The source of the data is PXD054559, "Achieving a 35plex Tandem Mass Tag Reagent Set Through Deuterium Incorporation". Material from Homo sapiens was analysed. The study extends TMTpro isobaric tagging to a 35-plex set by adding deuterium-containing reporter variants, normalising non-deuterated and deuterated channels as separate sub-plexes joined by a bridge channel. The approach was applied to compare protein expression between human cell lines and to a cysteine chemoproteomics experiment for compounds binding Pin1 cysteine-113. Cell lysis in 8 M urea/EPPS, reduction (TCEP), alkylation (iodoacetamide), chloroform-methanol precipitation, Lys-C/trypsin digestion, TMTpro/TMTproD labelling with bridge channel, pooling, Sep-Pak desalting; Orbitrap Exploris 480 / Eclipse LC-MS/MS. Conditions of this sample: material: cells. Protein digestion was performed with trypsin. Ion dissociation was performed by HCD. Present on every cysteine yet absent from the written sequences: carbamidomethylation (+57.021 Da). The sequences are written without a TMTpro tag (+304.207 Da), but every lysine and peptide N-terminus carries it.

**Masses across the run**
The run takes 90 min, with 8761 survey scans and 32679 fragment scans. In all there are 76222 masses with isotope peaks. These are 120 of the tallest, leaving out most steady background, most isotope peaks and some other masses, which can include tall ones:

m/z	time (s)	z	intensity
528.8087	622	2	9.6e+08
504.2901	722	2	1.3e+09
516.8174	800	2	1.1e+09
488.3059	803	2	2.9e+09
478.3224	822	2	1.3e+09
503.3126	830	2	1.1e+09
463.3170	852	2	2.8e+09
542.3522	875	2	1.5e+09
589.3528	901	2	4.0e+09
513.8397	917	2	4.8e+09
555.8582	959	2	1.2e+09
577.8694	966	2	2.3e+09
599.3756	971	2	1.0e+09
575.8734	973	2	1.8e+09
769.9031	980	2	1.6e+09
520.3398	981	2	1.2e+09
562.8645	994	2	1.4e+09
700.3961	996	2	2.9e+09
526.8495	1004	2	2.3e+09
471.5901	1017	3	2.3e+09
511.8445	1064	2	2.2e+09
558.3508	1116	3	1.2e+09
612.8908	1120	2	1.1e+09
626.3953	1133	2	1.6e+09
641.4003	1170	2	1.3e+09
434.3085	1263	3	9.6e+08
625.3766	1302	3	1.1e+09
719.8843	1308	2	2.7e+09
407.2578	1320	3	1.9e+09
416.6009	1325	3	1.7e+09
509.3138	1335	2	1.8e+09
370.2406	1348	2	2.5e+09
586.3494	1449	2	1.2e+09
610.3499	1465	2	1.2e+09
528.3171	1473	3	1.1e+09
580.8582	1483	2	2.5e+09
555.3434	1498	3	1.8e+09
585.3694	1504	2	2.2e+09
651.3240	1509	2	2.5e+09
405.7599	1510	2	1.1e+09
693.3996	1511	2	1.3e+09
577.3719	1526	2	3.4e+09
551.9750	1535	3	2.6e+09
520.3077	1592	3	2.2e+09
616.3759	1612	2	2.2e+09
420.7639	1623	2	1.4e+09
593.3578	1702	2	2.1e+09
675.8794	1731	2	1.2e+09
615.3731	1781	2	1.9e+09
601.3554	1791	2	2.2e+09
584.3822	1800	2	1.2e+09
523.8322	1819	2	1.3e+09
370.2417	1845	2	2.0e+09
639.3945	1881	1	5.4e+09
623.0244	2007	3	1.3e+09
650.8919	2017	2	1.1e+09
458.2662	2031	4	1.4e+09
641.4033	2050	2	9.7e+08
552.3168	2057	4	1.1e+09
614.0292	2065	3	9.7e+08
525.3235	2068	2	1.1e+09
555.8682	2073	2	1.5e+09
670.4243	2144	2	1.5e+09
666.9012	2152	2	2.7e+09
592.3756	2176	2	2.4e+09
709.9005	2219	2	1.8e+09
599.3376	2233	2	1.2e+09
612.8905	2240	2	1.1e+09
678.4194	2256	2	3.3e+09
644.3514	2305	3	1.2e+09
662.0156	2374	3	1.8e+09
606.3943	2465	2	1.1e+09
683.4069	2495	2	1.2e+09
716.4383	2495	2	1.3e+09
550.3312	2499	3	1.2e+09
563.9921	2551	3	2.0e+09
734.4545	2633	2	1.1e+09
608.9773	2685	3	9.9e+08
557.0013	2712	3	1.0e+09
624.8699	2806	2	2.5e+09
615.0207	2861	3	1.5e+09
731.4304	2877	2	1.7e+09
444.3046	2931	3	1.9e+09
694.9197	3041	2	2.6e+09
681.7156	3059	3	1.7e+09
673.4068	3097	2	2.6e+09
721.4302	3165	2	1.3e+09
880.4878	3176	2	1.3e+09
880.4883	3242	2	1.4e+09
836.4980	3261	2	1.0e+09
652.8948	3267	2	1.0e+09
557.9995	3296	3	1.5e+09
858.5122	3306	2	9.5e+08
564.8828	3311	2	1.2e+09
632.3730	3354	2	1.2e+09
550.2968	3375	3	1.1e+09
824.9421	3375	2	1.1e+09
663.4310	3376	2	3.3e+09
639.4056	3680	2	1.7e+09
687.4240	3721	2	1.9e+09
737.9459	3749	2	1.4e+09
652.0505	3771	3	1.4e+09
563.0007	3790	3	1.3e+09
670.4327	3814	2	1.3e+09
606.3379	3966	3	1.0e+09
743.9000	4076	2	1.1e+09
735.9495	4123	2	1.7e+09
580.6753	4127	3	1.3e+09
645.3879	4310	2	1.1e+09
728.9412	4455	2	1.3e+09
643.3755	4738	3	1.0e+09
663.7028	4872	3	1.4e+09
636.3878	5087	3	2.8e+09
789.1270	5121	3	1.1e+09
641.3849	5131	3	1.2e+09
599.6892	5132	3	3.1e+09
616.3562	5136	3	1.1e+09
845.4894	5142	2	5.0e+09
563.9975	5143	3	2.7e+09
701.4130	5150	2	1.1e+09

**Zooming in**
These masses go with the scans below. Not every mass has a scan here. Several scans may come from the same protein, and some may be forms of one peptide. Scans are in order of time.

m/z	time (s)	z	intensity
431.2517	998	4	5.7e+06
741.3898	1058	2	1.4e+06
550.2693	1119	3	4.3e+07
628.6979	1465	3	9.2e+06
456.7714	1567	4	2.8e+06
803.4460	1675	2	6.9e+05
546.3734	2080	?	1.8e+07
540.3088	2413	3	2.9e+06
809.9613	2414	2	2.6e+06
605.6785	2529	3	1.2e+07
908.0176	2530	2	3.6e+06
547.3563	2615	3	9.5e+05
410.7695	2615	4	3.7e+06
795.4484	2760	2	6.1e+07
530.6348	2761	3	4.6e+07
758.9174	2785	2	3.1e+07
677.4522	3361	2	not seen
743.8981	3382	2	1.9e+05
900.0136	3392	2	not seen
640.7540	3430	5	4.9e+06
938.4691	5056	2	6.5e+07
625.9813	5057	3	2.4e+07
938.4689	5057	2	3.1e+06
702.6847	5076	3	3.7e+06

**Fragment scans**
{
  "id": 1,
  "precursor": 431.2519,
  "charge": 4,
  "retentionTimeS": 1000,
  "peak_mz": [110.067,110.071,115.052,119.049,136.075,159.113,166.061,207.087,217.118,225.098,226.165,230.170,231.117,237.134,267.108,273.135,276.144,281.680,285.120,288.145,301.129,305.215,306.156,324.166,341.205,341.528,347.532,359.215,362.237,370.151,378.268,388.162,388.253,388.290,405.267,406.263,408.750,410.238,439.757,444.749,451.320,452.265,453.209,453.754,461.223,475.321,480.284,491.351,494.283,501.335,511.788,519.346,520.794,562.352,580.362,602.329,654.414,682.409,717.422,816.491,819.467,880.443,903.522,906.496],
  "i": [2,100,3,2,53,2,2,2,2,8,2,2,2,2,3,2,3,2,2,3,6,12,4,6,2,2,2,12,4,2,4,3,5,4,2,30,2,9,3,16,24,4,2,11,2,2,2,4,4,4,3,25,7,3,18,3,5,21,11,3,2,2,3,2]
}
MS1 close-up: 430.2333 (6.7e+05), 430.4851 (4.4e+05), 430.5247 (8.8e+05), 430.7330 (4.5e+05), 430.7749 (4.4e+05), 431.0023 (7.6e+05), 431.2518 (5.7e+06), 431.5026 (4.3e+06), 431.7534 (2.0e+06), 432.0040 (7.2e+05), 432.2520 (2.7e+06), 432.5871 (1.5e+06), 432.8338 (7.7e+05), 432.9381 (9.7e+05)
Peak identities: imm. H = 110.071; imm. Y = 136.075; internal-HS-H2O = 207.087; internal-HS = 225.098; y1++ = 226.165; internal-VH = 237.134; internal-HE = 267.108; internal-YH-CO = 273.135; y2-H2O++ = 281.680; internal-YH = 301.129; cleaved tag = 305.215; internal-HSV-H2O = 306.156; internal-HSV = 324.166; y6+++ = 347.532; y3++ = 359.215; internal-YHS-H2O = 370.151; a1+ = 378.268; internal-YHS = 388.162; b1+ = 406.263; y4++ = 408.750; b4++ = 410.238; b5-H2O++ = 444.749; y1+ = 451.320; y5++ = 452.265; internal-SVHE = 453.209; b5++ = 453.754; internal-HSVH = 461.223; a2+ = 491.351; b6-H2O++ = 494.283; b2-H2O+ = 501.335; y6-H2O++ = 511.788; b2+ = 519.346; y6++ = 520.794; y2-H2O+ = 562.352; y2+ = 580.362; y7++ = 602.329; a3+ = 654.414; b3+ = 682.409; y3+ = 717.422; y4+ = 816.491; b4+ = 819.467; y5+ = 903.522; b5+ = 906.496
Candidate: TLYHSVHEK
Confidence in the match: 0.99

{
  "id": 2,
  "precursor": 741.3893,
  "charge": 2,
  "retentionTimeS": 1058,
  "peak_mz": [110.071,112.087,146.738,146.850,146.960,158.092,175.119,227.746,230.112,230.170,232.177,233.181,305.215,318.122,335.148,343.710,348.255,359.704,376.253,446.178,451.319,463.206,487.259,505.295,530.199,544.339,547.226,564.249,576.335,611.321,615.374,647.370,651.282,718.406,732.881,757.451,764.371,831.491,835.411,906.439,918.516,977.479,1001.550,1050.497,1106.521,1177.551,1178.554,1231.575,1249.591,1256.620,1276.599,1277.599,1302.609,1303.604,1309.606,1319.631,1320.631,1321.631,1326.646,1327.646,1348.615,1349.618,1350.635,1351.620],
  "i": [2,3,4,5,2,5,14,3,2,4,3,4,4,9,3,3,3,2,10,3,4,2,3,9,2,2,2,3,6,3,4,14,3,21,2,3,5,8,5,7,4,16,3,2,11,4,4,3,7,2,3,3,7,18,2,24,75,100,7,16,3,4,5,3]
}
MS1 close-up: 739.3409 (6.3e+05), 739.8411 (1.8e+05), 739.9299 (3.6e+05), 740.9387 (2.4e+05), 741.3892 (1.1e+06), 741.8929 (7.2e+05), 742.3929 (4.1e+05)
Peak identities: imm. R-NH3 = 112.087; y1-NH3+ = 158.092; y1+ = 175.119; cleaved tag = 305.215; y2-NH3+ = 318.122; y2+ = 335.148; a1+ = 348.255; b1+ = 376.253; y3-NH3+ = 446.178; y3+ = 463.206; b2+ = 505.295; y4-NH3+ = 547.226; y4+ = 564.249; b3+ = 576.335; b4+ = 647.370; y5+ = 651.282; b5+ = 718.406; precursor-NH3++ = 732.881; y6+ = 764.371; b6+ = 831.491; y7+ = 835.411; y8+ = 906.439; b7+ = 918.516; y9+ = 977.479; b8-H2O+ = 1001.550; y10+ = 1106.521
Candidate: AEAAALSTQCR
Confidence in the match: 0.99

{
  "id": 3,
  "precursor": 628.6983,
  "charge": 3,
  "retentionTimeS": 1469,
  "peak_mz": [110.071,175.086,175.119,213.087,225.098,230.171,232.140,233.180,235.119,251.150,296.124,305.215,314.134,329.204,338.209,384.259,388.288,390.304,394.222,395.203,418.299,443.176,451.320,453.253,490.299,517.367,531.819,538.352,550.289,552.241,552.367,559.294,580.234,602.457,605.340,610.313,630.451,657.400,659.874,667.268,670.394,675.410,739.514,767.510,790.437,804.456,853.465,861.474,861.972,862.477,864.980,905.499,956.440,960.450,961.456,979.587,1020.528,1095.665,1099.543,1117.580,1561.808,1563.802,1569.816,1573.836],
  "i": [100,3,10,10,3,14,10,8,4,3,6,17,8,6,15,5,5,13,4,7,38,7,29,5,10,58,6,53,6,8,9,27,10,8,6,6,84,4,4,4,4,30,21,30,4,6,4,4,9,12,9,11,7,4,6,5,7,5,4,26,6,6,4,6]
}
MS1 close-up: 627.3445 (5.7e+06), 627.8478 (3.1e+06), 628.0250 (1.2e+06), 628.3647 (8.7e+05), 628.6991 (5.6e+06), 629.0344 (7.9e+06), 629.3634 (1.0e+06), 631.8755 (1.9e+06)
Peak identities: imm. H = 110.071; internal-PD = 213.087; internal-HS = 225.098; internal-HP = 235.119; internal-LH = 251.150; internal-PDT-H2O = 296.124; cleaved tag = 305.215; internal-PDT = 314.134; y3-H2O++ = 329.204; y3++ = 338.209; b4++ = 384.259; a1+ = 390.304; b1+ = 418.299; internal-PDTE = 443.176; y1+ = 451.320; y5++ = 453.253; b6++ = 490.299; b2+ = 517.367; b7-H2O++ = 531.819; y2+ = 538.352; y7-H2O++ = 550.289; y7++ = 559.294; internal-PDTEH = 580.234; a3+ = 602.457; b8++ = 605.340; b3+ = 630.451; y3-H2O+ = 657.400; internal-PDTEHS = 667.268; y3+ = 675.410; a4+ = 739.514; b4+ = 767.510; y4+ = 804.456; y5+ = 905.499; b6+ = 979.587; y6+ = 1020.528; y7+ = 1117.580
Candidate: IVLHPDTEHSK
Confidence in the match: 0.99

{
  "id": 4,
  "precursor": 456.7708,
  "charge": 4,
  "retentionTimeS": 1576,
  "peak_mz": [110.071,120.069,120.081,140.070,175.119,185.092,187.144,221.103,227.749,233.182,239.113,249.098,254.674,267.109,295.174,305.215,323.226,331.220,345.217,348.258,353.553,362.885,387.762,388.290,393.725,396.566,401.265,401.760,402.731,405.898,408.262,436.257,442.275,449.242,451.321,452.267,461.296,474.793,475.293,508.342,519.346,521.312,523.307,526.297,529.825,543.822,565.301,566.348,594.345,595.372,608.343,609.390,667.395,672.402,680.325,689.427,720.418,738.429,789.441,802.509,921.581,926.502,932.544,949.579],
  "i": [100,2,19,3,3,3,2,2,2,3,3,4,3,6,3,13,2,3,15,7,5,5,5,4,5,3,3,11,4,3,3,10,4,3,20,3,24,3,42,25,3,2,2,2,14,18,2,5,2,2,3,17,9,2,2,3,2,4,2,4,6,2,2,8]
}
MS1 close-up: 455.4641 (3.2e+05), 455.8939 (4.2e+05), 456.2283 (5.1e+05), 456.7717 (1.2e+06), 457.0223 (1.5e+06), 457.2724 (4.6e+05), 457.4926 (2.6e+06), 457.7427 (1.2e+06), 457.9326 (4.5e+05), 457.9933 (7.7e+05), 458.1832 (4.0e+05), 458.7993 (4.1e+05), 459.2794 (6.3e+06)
Peak identities: imm. H = 110.071; imm. F = 120.081; internal-HE-CO = 239.113; internal-HE-H2O = 249.098; y2++ = 254.674; internal-HE = 267.109; cleaved tag = 305.215; b3++ = 345.217; b6+++ = 362.885; b4++ = 401.760; b7+++ = 405.898; y1+ = 451.321; precursor-H2O++++ = 452.267; b5++ = 475.293; y2+ = 508.342; b6++ = 543.822; b7++ = 608.343; y3+ = 609.390; b3-NH3+ = 672.402; b3+ = 689.427; y4-H2O+ = 720.418; y4+ = 738.429; b4+ = 802.509; a5+ = 921.581; b5-NH3+ = 932.544; b5+ = 949.579
Candidate: RVEIFHETGK
Confidence in the match: 0.99

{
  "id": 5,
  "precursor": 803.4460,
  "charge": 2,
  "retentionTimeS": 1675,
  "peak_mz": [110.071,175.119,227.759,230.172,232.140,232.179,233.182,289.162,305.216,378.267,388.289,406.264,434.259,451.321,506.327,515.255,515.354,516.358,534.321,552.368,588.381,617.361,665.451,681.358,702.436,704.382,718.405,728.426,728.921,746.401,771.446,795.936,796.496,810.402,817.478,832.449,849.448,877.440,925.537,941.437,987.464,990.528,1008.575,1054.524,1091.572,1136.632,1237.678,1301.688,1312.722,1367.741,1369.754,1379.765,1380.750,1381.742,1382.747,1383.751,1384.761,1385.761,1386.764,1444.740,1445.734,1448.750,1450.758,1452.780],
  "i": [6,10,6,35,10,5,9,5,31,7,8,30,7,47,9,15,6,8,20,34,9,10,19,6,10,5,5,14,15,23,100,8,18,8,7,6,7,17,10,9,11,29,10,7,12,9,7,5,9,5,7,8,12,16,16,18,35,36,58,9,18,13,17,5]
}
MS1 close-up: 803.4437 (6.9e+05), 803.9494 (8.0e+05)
Peak identities: cleaved tag = 305.216; a1+ = 378.267; b1+ = 406.264; y1+ = 451.321; a2+ = 506.327; b2+ = 534.321; y2+ = 552.368; b3-CH4SO+ = 617.361; y3+ = 665.451; b3+ = 681.358; b4-CH4SO+ = 746.401; precursor-CH4SO++ = 771.446; y4+ = 796.496; b4+ = 810.402; b5-CH4SO+ = 877.440; y5+ = 925.537; b5+ = 941.437; b6-CH4SO+ = 990.528; y6-CH4SO+ = 1008.575; b6+ = 1054.524; b7-CH4SO+ = 1091.572; y7-CH4SO+ = 1136.632
Candidate: TQM(ox)EMLTK
Confidence in the match: 0.99

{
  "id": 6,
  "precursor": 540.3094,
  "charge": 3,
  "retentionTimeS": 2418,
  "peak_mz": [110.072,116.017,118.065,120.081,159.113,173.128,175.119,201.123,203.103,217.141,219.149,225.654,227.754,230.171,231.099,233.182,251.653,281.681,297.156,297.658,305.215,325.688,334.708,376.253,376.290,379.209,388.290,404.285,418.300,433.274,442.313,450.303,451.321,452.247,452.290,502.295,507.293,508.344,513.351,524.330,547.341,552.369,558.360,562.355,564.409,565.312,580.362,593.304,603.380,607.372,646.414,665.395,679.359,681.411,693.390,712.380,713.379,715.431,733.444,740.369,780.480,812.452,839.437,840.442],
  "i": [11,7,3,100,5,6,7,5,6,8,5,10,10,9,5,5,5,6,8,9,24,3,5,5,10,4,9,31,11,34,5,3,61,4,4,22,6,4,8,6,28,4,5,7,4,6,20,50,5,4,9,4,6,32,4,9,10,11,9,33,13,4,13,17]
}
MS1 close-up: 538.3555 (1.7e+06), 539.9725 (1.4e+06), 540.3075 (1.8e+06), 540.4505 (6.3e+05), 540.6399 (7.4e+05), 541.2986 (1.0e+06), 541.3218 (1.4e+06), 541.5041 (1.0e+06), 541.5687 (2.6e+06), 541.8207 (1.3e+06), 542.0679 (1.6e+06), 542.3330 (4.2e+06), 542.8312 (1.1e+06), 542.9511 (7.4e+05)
Peak identities: imm. F = 120.081; internal-VT-CO = 173.128; internal-VT = 201.123; internal-TE-CO = 203.103; internal-TE = 231.099; y2-H2O++ = 281.681; cleaved tag = 305.215; b1+ = 433.274; y1+ = 451.321; y2-H2O+ = 562.355; a2+ = 565.312; y2+ = 580.362; b2+ = 593.304; y3+ = 681.411; a3+ = 712.380; b3+ = 740.369; y4+ = 780.480; b4+ = 839.437
Candidate: QCFVVTEK
Confidence in the match: 0.99

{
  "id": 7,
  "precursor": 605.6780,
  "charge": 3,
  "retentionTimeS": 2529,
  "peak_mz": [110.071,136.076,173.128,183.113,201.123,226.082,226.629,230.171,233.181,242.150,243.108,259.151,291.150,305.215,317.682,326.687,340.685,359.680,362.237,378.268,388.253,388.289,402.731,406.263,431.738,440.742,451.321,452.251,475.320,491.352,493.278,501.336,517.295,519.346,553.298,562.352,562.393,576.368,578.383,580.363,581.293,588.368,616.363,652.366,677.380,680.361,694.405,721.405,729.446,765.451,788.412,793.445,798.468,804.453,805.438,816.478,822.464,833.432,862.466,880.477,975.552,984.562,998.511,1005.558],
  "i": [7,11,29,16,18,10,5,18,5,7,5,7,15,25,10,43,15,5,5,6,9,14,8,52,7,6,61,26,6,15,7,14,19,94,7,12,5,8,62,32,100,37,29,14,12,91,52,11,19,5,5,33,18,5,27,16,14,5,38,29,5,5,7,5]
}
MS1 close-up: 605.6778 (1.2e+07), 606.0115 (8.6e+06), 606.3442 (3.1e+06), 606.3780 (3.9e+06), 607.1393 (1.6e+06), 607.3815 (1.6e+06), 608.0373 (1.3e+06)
Peak identities: internal-IS-CO = 173.128; internal-IS-H2O = 183.113; internal-IS = 201.123; internal-LQ = 242.150; internal-QN = 243.108; cleaved tag = 305.215; y4-H2O++ = 402.731; y1+ = 451.321; b1+ = 452.251; b2-CH4SO+ = 517.295; a2+ = 553.298; y2-H2O+ = 562.352; y2+ = 580.363; b2+ = 581.293; b3-CH4SO+ = 616.363; a3+ = 652.366; y3-NH3+ = 677.380; b3+ = 680.361; y3+ = 694.405; b4-CH4SO+ = 729.446; a4+ = 765.451; b4+ = 793.445; y4-H2O+ = 804.453; y4-NH3+ = 805.438; b5-CH4SO+ = 816.478; y4+ = 822.464; b5-H2O+ = 862.466; b5+ = 880.477; b6-H2O+ = 975.552; y6-NH3+ = 1005.558
Candidate: M(ox)EVISLQNEK
Confidence in the match: 0.99

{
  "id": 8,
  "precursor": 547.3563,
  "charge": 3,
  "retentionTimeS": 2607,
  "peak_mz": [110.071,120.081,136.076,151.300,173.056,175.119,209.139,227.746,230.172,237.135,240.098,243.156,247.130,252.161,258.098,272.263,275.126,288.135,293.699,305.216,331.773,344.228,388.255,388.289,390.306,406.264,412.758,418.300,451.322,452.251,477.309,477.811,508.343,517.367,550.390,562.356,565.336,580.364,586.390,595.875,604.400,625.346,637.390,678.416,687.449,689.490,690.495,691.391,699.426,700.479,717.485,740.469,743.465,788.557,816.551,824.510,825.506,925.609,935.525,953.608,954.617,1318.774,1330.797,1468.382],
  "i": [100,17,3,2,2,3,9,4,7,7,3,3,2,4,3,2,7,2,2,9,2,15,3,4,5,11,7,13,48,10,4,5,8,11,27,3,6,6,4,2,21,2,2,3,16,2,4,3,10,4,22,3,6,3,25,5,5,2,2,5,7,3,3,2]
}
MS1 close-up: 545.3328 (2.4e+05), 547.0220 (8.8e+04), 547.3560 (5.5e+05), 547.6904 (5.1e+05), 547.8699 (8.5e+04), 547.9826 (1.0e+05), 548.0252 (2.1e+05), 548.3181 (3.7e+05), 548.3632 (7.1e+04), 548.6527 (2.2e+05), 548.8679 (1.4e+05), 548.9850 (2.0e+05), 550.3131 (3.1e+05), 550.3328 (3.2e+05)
Peak identities: imm. H = 110.071; internal-VH-CO = 209.139; internal-VH = 237.135; internal-HH-CO = 247.130; internal-HH = 275.126; cleaved tag = 305.216; y3++ = 344.228; a1+ = 390.306; y4++ = 412.758; b1+ = 418.300; y1+ = 451.322; b6++ = 477.309; b2+ = 517.367; y2+ = 550.390; y7++ = 562.356; b3-H2O+ = 586.390; b3+ = 604.400; y3+ = 687.449; a4+ = 689.490; b4+ = 717.485; a5+ = 788.557; b5+ = 816.551; y4+ = 824.510; y4+ iso1 = 825.506; b6+ = 953.608
Candidate: IVSLVHHVK
Confidence in the match: 0.99

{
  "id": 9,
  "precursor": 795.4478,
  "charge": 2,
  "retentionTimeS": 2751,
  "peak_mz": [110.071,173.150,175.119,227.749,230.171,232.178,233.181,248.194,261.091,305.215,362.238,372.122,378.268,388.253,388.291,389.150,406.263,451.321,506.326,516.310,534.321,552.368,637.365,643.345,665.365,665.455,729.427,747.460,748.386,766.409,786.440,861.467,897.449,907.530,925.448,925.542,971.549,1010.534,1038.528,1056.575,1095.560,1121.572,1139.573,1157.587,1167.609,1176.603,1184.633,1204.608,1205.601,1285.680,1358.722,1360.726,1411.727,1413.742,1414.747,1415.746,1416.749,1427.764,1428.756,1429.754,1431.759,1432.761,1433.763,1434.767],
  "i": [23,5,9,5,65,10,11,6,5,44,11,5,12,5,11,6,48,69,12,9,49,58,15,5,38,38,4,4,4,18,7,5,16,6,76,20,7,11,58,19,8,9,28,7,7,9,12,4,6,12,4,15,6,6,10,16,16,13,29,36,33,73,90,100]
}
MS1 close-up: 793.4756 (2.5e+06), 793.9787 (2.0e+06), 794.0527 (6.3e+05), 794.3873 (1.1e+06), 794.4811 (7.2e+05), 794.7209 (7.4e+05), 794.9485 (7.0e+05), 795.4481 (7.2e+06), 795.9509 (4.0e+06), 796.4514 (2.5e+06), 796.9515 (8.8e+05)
Relative to scan 5, this peptide measures about 16.00 Da lighter. Shared peaks include that scan's b1+, b2+, y1+, y2+, y3+ and y5+. Shifted by that mass: that scan's b3+ to 665.365, b5+ to 925.448, b6+ to 1038.528.
Peak identities: internal-ME = 261.091; cleaved tag = 305.215; a1+ = 378.268; internal-QME = 389.150; b1+ = 406.263; y1+ = 451.321; a2+ = 506.326; b2-H2O+ = 516.310; b2+ = 534.321; y2+ = 552.368; a3+ = 637.365; b3+ = 665.365; y3+ = 665.455; precursor-H2O++ = 786.440; a5+ = 897.449; y5-H2O+ = 907.530; b5+ = 925.448; y5+ = 925.542; a6+ = 1010.534; b6+ = 1038.528; y6+ = 1056.575; b7-H2O+ = 1121.572; b7+ = 1139.573; y7-NH3+ = 1167.609; y7+ = 1184.633
Candidate: TQMEMLTK
Confidence in the match: 0.99

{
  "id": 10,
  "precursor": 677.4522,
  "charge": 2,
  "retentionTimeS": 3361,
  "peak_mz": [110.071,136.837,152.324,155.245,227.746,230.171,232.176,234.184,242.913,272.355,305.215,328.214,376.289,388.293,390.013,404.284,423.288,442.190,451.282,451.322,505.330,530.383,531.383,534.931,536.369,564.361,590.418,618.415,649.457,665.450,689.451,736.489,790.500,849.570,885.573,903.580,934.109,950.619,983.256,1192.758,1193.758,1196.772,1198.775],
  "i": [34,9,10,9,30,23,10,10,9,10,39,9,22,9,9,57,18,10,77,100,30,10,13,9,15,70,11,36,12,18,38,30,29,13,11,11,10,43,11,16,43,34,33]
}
Peak identities: cleaved tag = 305.215; a1+ = 376.289; b1+ = 404.284; y1+ = 451.322; b2+ = 505.330; a3+ = 590.418; b3+ = 618.415; y3+ = 665.450; b4+ = 689.451; y4+ = 736.489; b5+ = 790.500; y5+ = 849.570; b6-H2O+ = 885.573; b6+ = 903.580; y6+ = 950.619
Candidate: VTLATLK
Confidence in the match: 0.98

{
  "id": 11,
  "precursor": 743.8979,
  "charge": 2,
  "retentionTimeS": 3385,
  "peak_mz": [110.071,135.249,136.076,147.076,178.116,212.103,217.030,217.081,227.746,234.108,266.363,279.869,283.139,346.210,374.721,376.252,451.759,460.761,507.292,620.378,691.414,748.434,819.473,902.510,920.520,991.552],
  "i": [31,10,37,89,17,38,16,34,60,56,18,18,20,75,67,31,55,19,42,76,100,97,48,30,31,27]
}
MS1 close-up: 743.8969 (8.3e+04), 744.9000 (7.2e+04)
Peak identities: imm. Y = 136.076; y1+ = 147.076; y2-NH3+ = 217.081; y2+ = 234.108; b1+ = 376.252; b2+ = 507.292; b3+ = 620.378; b4+ = 691.414; b5+ = 748.434; b6+ = 819.473; b7-H2O+ = 902.510; b7+ = 920.520; b8+ = 991.552
Candidate: AMLAGATAVYSQ
Confidence in the match: 0.99

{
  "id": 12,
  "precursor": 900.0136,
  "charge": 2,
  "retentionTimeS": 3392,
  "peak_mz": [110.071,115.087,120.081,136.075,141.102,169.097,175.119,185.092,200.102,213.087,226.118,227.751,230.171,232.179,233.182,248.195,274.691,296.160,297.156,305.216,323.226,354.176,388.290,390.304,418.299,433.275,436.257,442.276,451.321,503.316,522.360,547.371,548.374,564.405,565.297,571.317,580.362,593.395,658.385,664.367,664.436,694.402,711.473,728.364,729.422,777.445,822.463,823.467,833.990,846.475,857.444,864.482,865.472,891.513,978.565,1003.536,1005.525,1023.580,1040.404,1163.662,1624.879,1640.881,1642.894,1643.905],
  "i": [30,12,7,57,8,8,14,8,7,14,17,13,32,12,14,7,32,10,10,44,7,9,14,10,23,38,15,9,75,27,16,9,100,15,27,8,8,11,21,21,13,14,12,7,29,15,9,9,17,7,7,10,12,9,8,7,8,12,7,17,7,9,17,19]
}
Against scan 7, this peptide measures about 16.00 Da lighter. The peaks in common include that scan's y1+, y2+, y3+ and y4+. Shifted by that mass: that scan's b1+ to 436.257, b2+ to 565.297, b3+ to 664.367, b4+ to 777.445, b5+ to 864.482.
Peak identities: cleaved tag = 305.216; b1+ = 436.257; y1+ = 451.321; b2+ = 565.297; y2+ = 580.362; b3+ = 664.367; y3+ = 694.402; b4+ = 777.445; y4+ = 822.463; y4+ iso1 = 823.467; b5-H2O+ = 846.475; b5+ = 864.482; precursor-NH3++ = 891.513
Candidate: MEVISLQNEK
Confidence in the match: 0.99

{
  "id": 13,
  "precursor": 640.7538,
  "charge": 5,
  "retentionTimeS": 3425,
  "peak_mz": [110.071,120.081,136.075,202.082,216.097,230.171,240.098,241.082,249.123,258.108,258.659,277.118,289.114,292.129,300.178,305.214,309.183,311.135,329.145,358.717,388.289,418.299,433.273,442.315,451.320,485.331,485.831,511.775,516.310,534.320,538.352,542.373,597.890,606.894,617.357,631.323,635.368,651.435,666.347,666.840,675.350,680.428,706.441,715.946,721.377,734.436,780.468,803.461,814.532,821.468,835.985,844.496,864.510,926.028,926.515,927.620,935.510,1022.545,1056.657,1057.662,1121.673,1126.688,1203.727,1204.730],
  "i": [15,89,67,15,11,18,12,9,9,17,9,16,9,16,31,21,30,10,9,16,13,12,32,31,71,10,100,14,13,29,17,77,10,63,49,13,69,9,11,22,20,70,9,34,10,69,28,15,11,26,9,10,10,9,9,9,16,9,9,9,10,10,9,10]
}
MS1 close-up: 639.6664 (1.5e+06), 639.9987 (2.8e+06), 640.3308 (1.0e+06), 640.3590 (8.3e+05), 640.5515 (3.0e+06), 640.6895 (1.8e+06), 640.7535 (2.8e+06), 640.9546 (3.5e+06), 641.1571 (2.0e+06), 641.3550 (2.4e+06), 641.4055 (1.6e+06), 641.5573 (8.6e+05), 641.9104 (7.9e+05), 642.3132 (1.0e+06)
Peak identities: imm. F = 120.081; imm. Y = 136.075; internal-SN = 202.082; internal-SQ = 216.097; internal-QE-H2O = 240.098; internal-FE-CO = 249.123; internal-QE = 258.108; internal-FE = 277.118; internal-SNS = 289.114; internal-YQ = 292.129; cleaved tag = 305.214; internal-QEA-H2O = 311.135; internal-QEA = 329.145; b1+ = 433.273; y2++ = 442.315; y1+ = 451.320; y3++ = 485.831; b2-H2O+ = 516.310; b2+ = 534.320; y4++ = 542.373; y5-H2O++ = 597.890; y5++ = 606.894; b3-H2O+ = 617.357; b3+ = 635.368; y6++ = 680.428; a4+ = 706.441; y7++ = 715.946; b4+ = 734.436; y8++ = 780.468; b5-H2O+ = 803.461; b5+ = 821.468; y9-NH3++ = 835.985; y9++ = 844.496; y10++ = 926.028; b6+ = 935.510; b7+ = 1022.545
Candidate: QTTVSNSQQAYQEAFEISKK
Confidence in the match: 0.99

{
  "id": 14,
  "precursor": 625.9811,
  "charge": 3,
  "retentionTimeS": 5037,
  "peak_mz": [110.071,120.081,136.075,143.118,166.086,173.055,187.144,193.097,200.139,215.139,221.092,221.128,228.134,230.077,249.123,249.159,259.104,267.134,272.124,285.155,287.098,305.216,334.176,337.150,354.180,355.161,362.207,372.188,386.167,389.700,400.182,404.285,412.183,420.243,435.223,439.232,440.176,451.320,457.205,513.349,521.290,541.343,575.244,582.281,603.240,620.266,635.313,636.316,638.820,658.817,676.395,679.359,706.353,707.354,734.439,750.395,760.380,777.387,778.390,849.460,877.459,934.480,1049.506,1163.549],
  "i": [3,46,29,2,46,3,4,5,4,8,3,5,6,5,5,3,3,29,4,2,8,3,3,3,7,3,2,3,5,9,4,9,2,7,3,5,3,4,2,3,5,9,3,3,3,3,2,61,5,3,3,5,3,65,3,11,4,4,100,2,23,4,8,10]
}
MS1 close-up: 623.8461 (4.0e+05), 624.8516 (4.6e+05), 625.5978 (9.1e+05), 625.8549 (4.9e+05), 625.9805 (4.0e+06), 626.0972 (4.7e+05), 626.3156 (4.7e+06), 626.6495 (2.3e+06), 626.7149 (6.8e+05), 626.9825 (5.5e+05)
Peak identities: imm. F = 120.081; imm. Y = 136.075; y1+ = 166.086; internal-GD = 173.055; internal-IT-CO = 187.144; internal-GY-CO = 193.097; internal-NI-CO = 200.139; internal-IT = 215.139; internal-GY = 221.092; internal-NI = 228.134; internal-DN = 230.077; y2-H2O+ = 249.123; y2+ = 267.134; internal-VGD = 272.124; internal-NIG = 285.155; internal-GDN = 287.098; cleaved tag = 305.216; internal-IGY = 334.176; y3-H2O+ = 362.207; internal-VGDN = 386.167; internal-GDNI = 400.182; b1+ = 420.243; internal-GYIT = 435.223; b2+ = 521.290; b3+ = 636.316; a4+ = 679.359; b4+ = 707.354; a5+ = 750.395; b5-H2O+ = 760.380; b5+ = 778.390; a6+ = 849.460; b6+ = 877.459; b7+ = 934.480; b8+ = 1049.506; b9+ = 1163.549
Candidate: DTDAAVGDNIGYITF
Confidence in the match: 0.99

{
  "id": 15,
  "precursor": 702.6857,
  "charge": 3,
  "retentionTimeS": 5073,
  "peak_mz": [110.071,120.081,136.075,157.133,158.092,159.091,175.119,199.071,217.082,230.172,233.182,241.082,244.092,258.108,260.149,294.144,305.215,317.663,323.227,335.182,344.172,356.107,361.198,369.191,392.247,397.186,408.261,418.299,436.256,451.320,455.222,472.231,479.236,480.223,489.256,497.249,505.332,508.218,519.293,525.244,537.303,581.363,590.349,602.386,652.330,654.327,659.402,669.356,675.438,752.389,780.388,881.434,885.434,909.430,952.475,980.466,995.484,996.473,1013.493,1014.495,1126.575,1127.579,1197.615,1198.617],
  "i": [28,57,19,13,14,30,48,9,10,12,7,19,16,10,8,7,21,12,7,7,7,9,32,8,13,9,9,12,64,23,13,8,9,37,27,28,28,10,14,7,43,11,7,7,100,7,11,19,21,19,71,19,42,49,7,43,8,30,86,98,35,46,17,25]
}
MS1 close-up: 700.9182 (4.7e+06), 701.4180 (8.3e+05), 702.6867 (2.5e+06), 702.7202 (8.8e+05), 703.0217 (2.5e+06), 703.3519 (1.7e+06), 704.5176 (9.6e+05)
Peak identities: y1-NH3+ = 158.092; imm. W = 159.091; y1+ = 175.119; internal-TD-H2O = 199.071; internal-TD = 217.082; internal-DQ = 244.092; internal-QE = 258.108; cleaved tag = 305.215; y2-NH3+ = 344.172; y2+ = 361.198; internal-D(-h2o)LW = 397.186; a1+ = 408.261; b1+ = 436.256; y3-NH3+ = 472.231; y3+ = 489.256; b2-H2O+ = 519.293; internal-QD(-h2o)LW = 525.244; b2+ = 537.303; b3+ = 652.330; a4+ = 752.389; b4+ = 780.388; a5+ = 881.434; y6+ = 885.434; b5+ = 909.430; a6+ = 952.475; b6+ = 980.466; y7-H2O+ = 995.484; y7-NH3+ = 996.473; y7+ = 1013.493; y7+ iso1 = 1014.495; y8+ = 1126.575; y8+ iso1 = 1127.579; y9+ = 1197.615; y9+ iso1 = 1198.617
Candidate: MTDQEAIQD(-h2o)LWQWR
Confidence in the match: 0.85

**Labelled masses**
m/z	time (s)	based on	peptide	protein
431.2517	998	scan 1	TLYHSVHEK	ETHE1
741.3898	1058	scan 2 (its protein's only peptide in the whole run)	AEAAALSTQCR	ESRP2 (rests on one peptide)
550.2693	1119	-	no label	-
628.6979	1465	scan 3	IVLHPDTEHSK	RBM28
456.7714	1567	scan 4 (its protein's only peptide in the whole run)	RVEIFHETGK	WDR76 (rests on one peptide)
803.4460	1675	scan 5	TQM(ox)EMLTK	RAD50
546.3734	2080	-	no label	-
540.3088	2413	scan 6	QCFVVTEK	RBM28
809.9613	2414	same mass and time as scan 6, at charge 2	QCFVVTEK	RBM28
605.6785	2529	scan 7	M(ox)EVISLQNEK	RAD50
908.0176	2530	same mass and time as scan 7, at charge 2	M(ox)EVISLQNEK	RAD50
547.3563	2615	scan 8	IVSLVHHVK	BCLAF1
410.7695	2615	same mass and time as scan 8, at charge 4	IVSLVHHVK	BCLAF1
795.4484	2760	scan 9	TQMEMLTK	RAD50
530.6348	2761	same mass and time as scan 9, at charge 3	TQMEMLTK	RAD50
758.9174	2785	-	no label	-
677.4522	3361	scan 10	VTLATLK	NPM1
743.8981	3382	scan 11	AMLAGATAVYSQ	RAD50
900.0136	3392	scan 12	MEVISLQNEK	RAD50
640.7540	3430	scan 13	QTTVSNSQQAYQEAFEISKK	YWHAB
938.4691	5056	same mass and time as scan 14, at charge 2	DTDAAVGDNIGYITF	ARPC2
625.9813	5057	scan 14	DTDAAVGDNIGYITF	ARPC2
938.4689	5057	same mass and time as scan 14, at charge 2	DTDAAVGDNIGYITF	ARPC2
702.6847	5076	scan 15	MTDQEAIQD(-h2o)LWQWR	NPM1

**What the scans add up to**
- Scans 3 and 6: 2 peptides of RNA-binding protein 28 (RBM28, Q9NW13). These scans cover residues 32-39 and 366-376 of its 759 residues.
- Scans 5, 7, 9, 11 and 12: 3 peptides of DNA repair protein RAD50 (RAD50, Q92878). These scans cover residues 502-511, 536-543 and 657-668 of its 1312 residues.
- Scans 10 and 15: 2 peptides of Nucleophosmin (NPM1, P06748). These scans cover residues 74-80 and 278-291 of its 294 residues.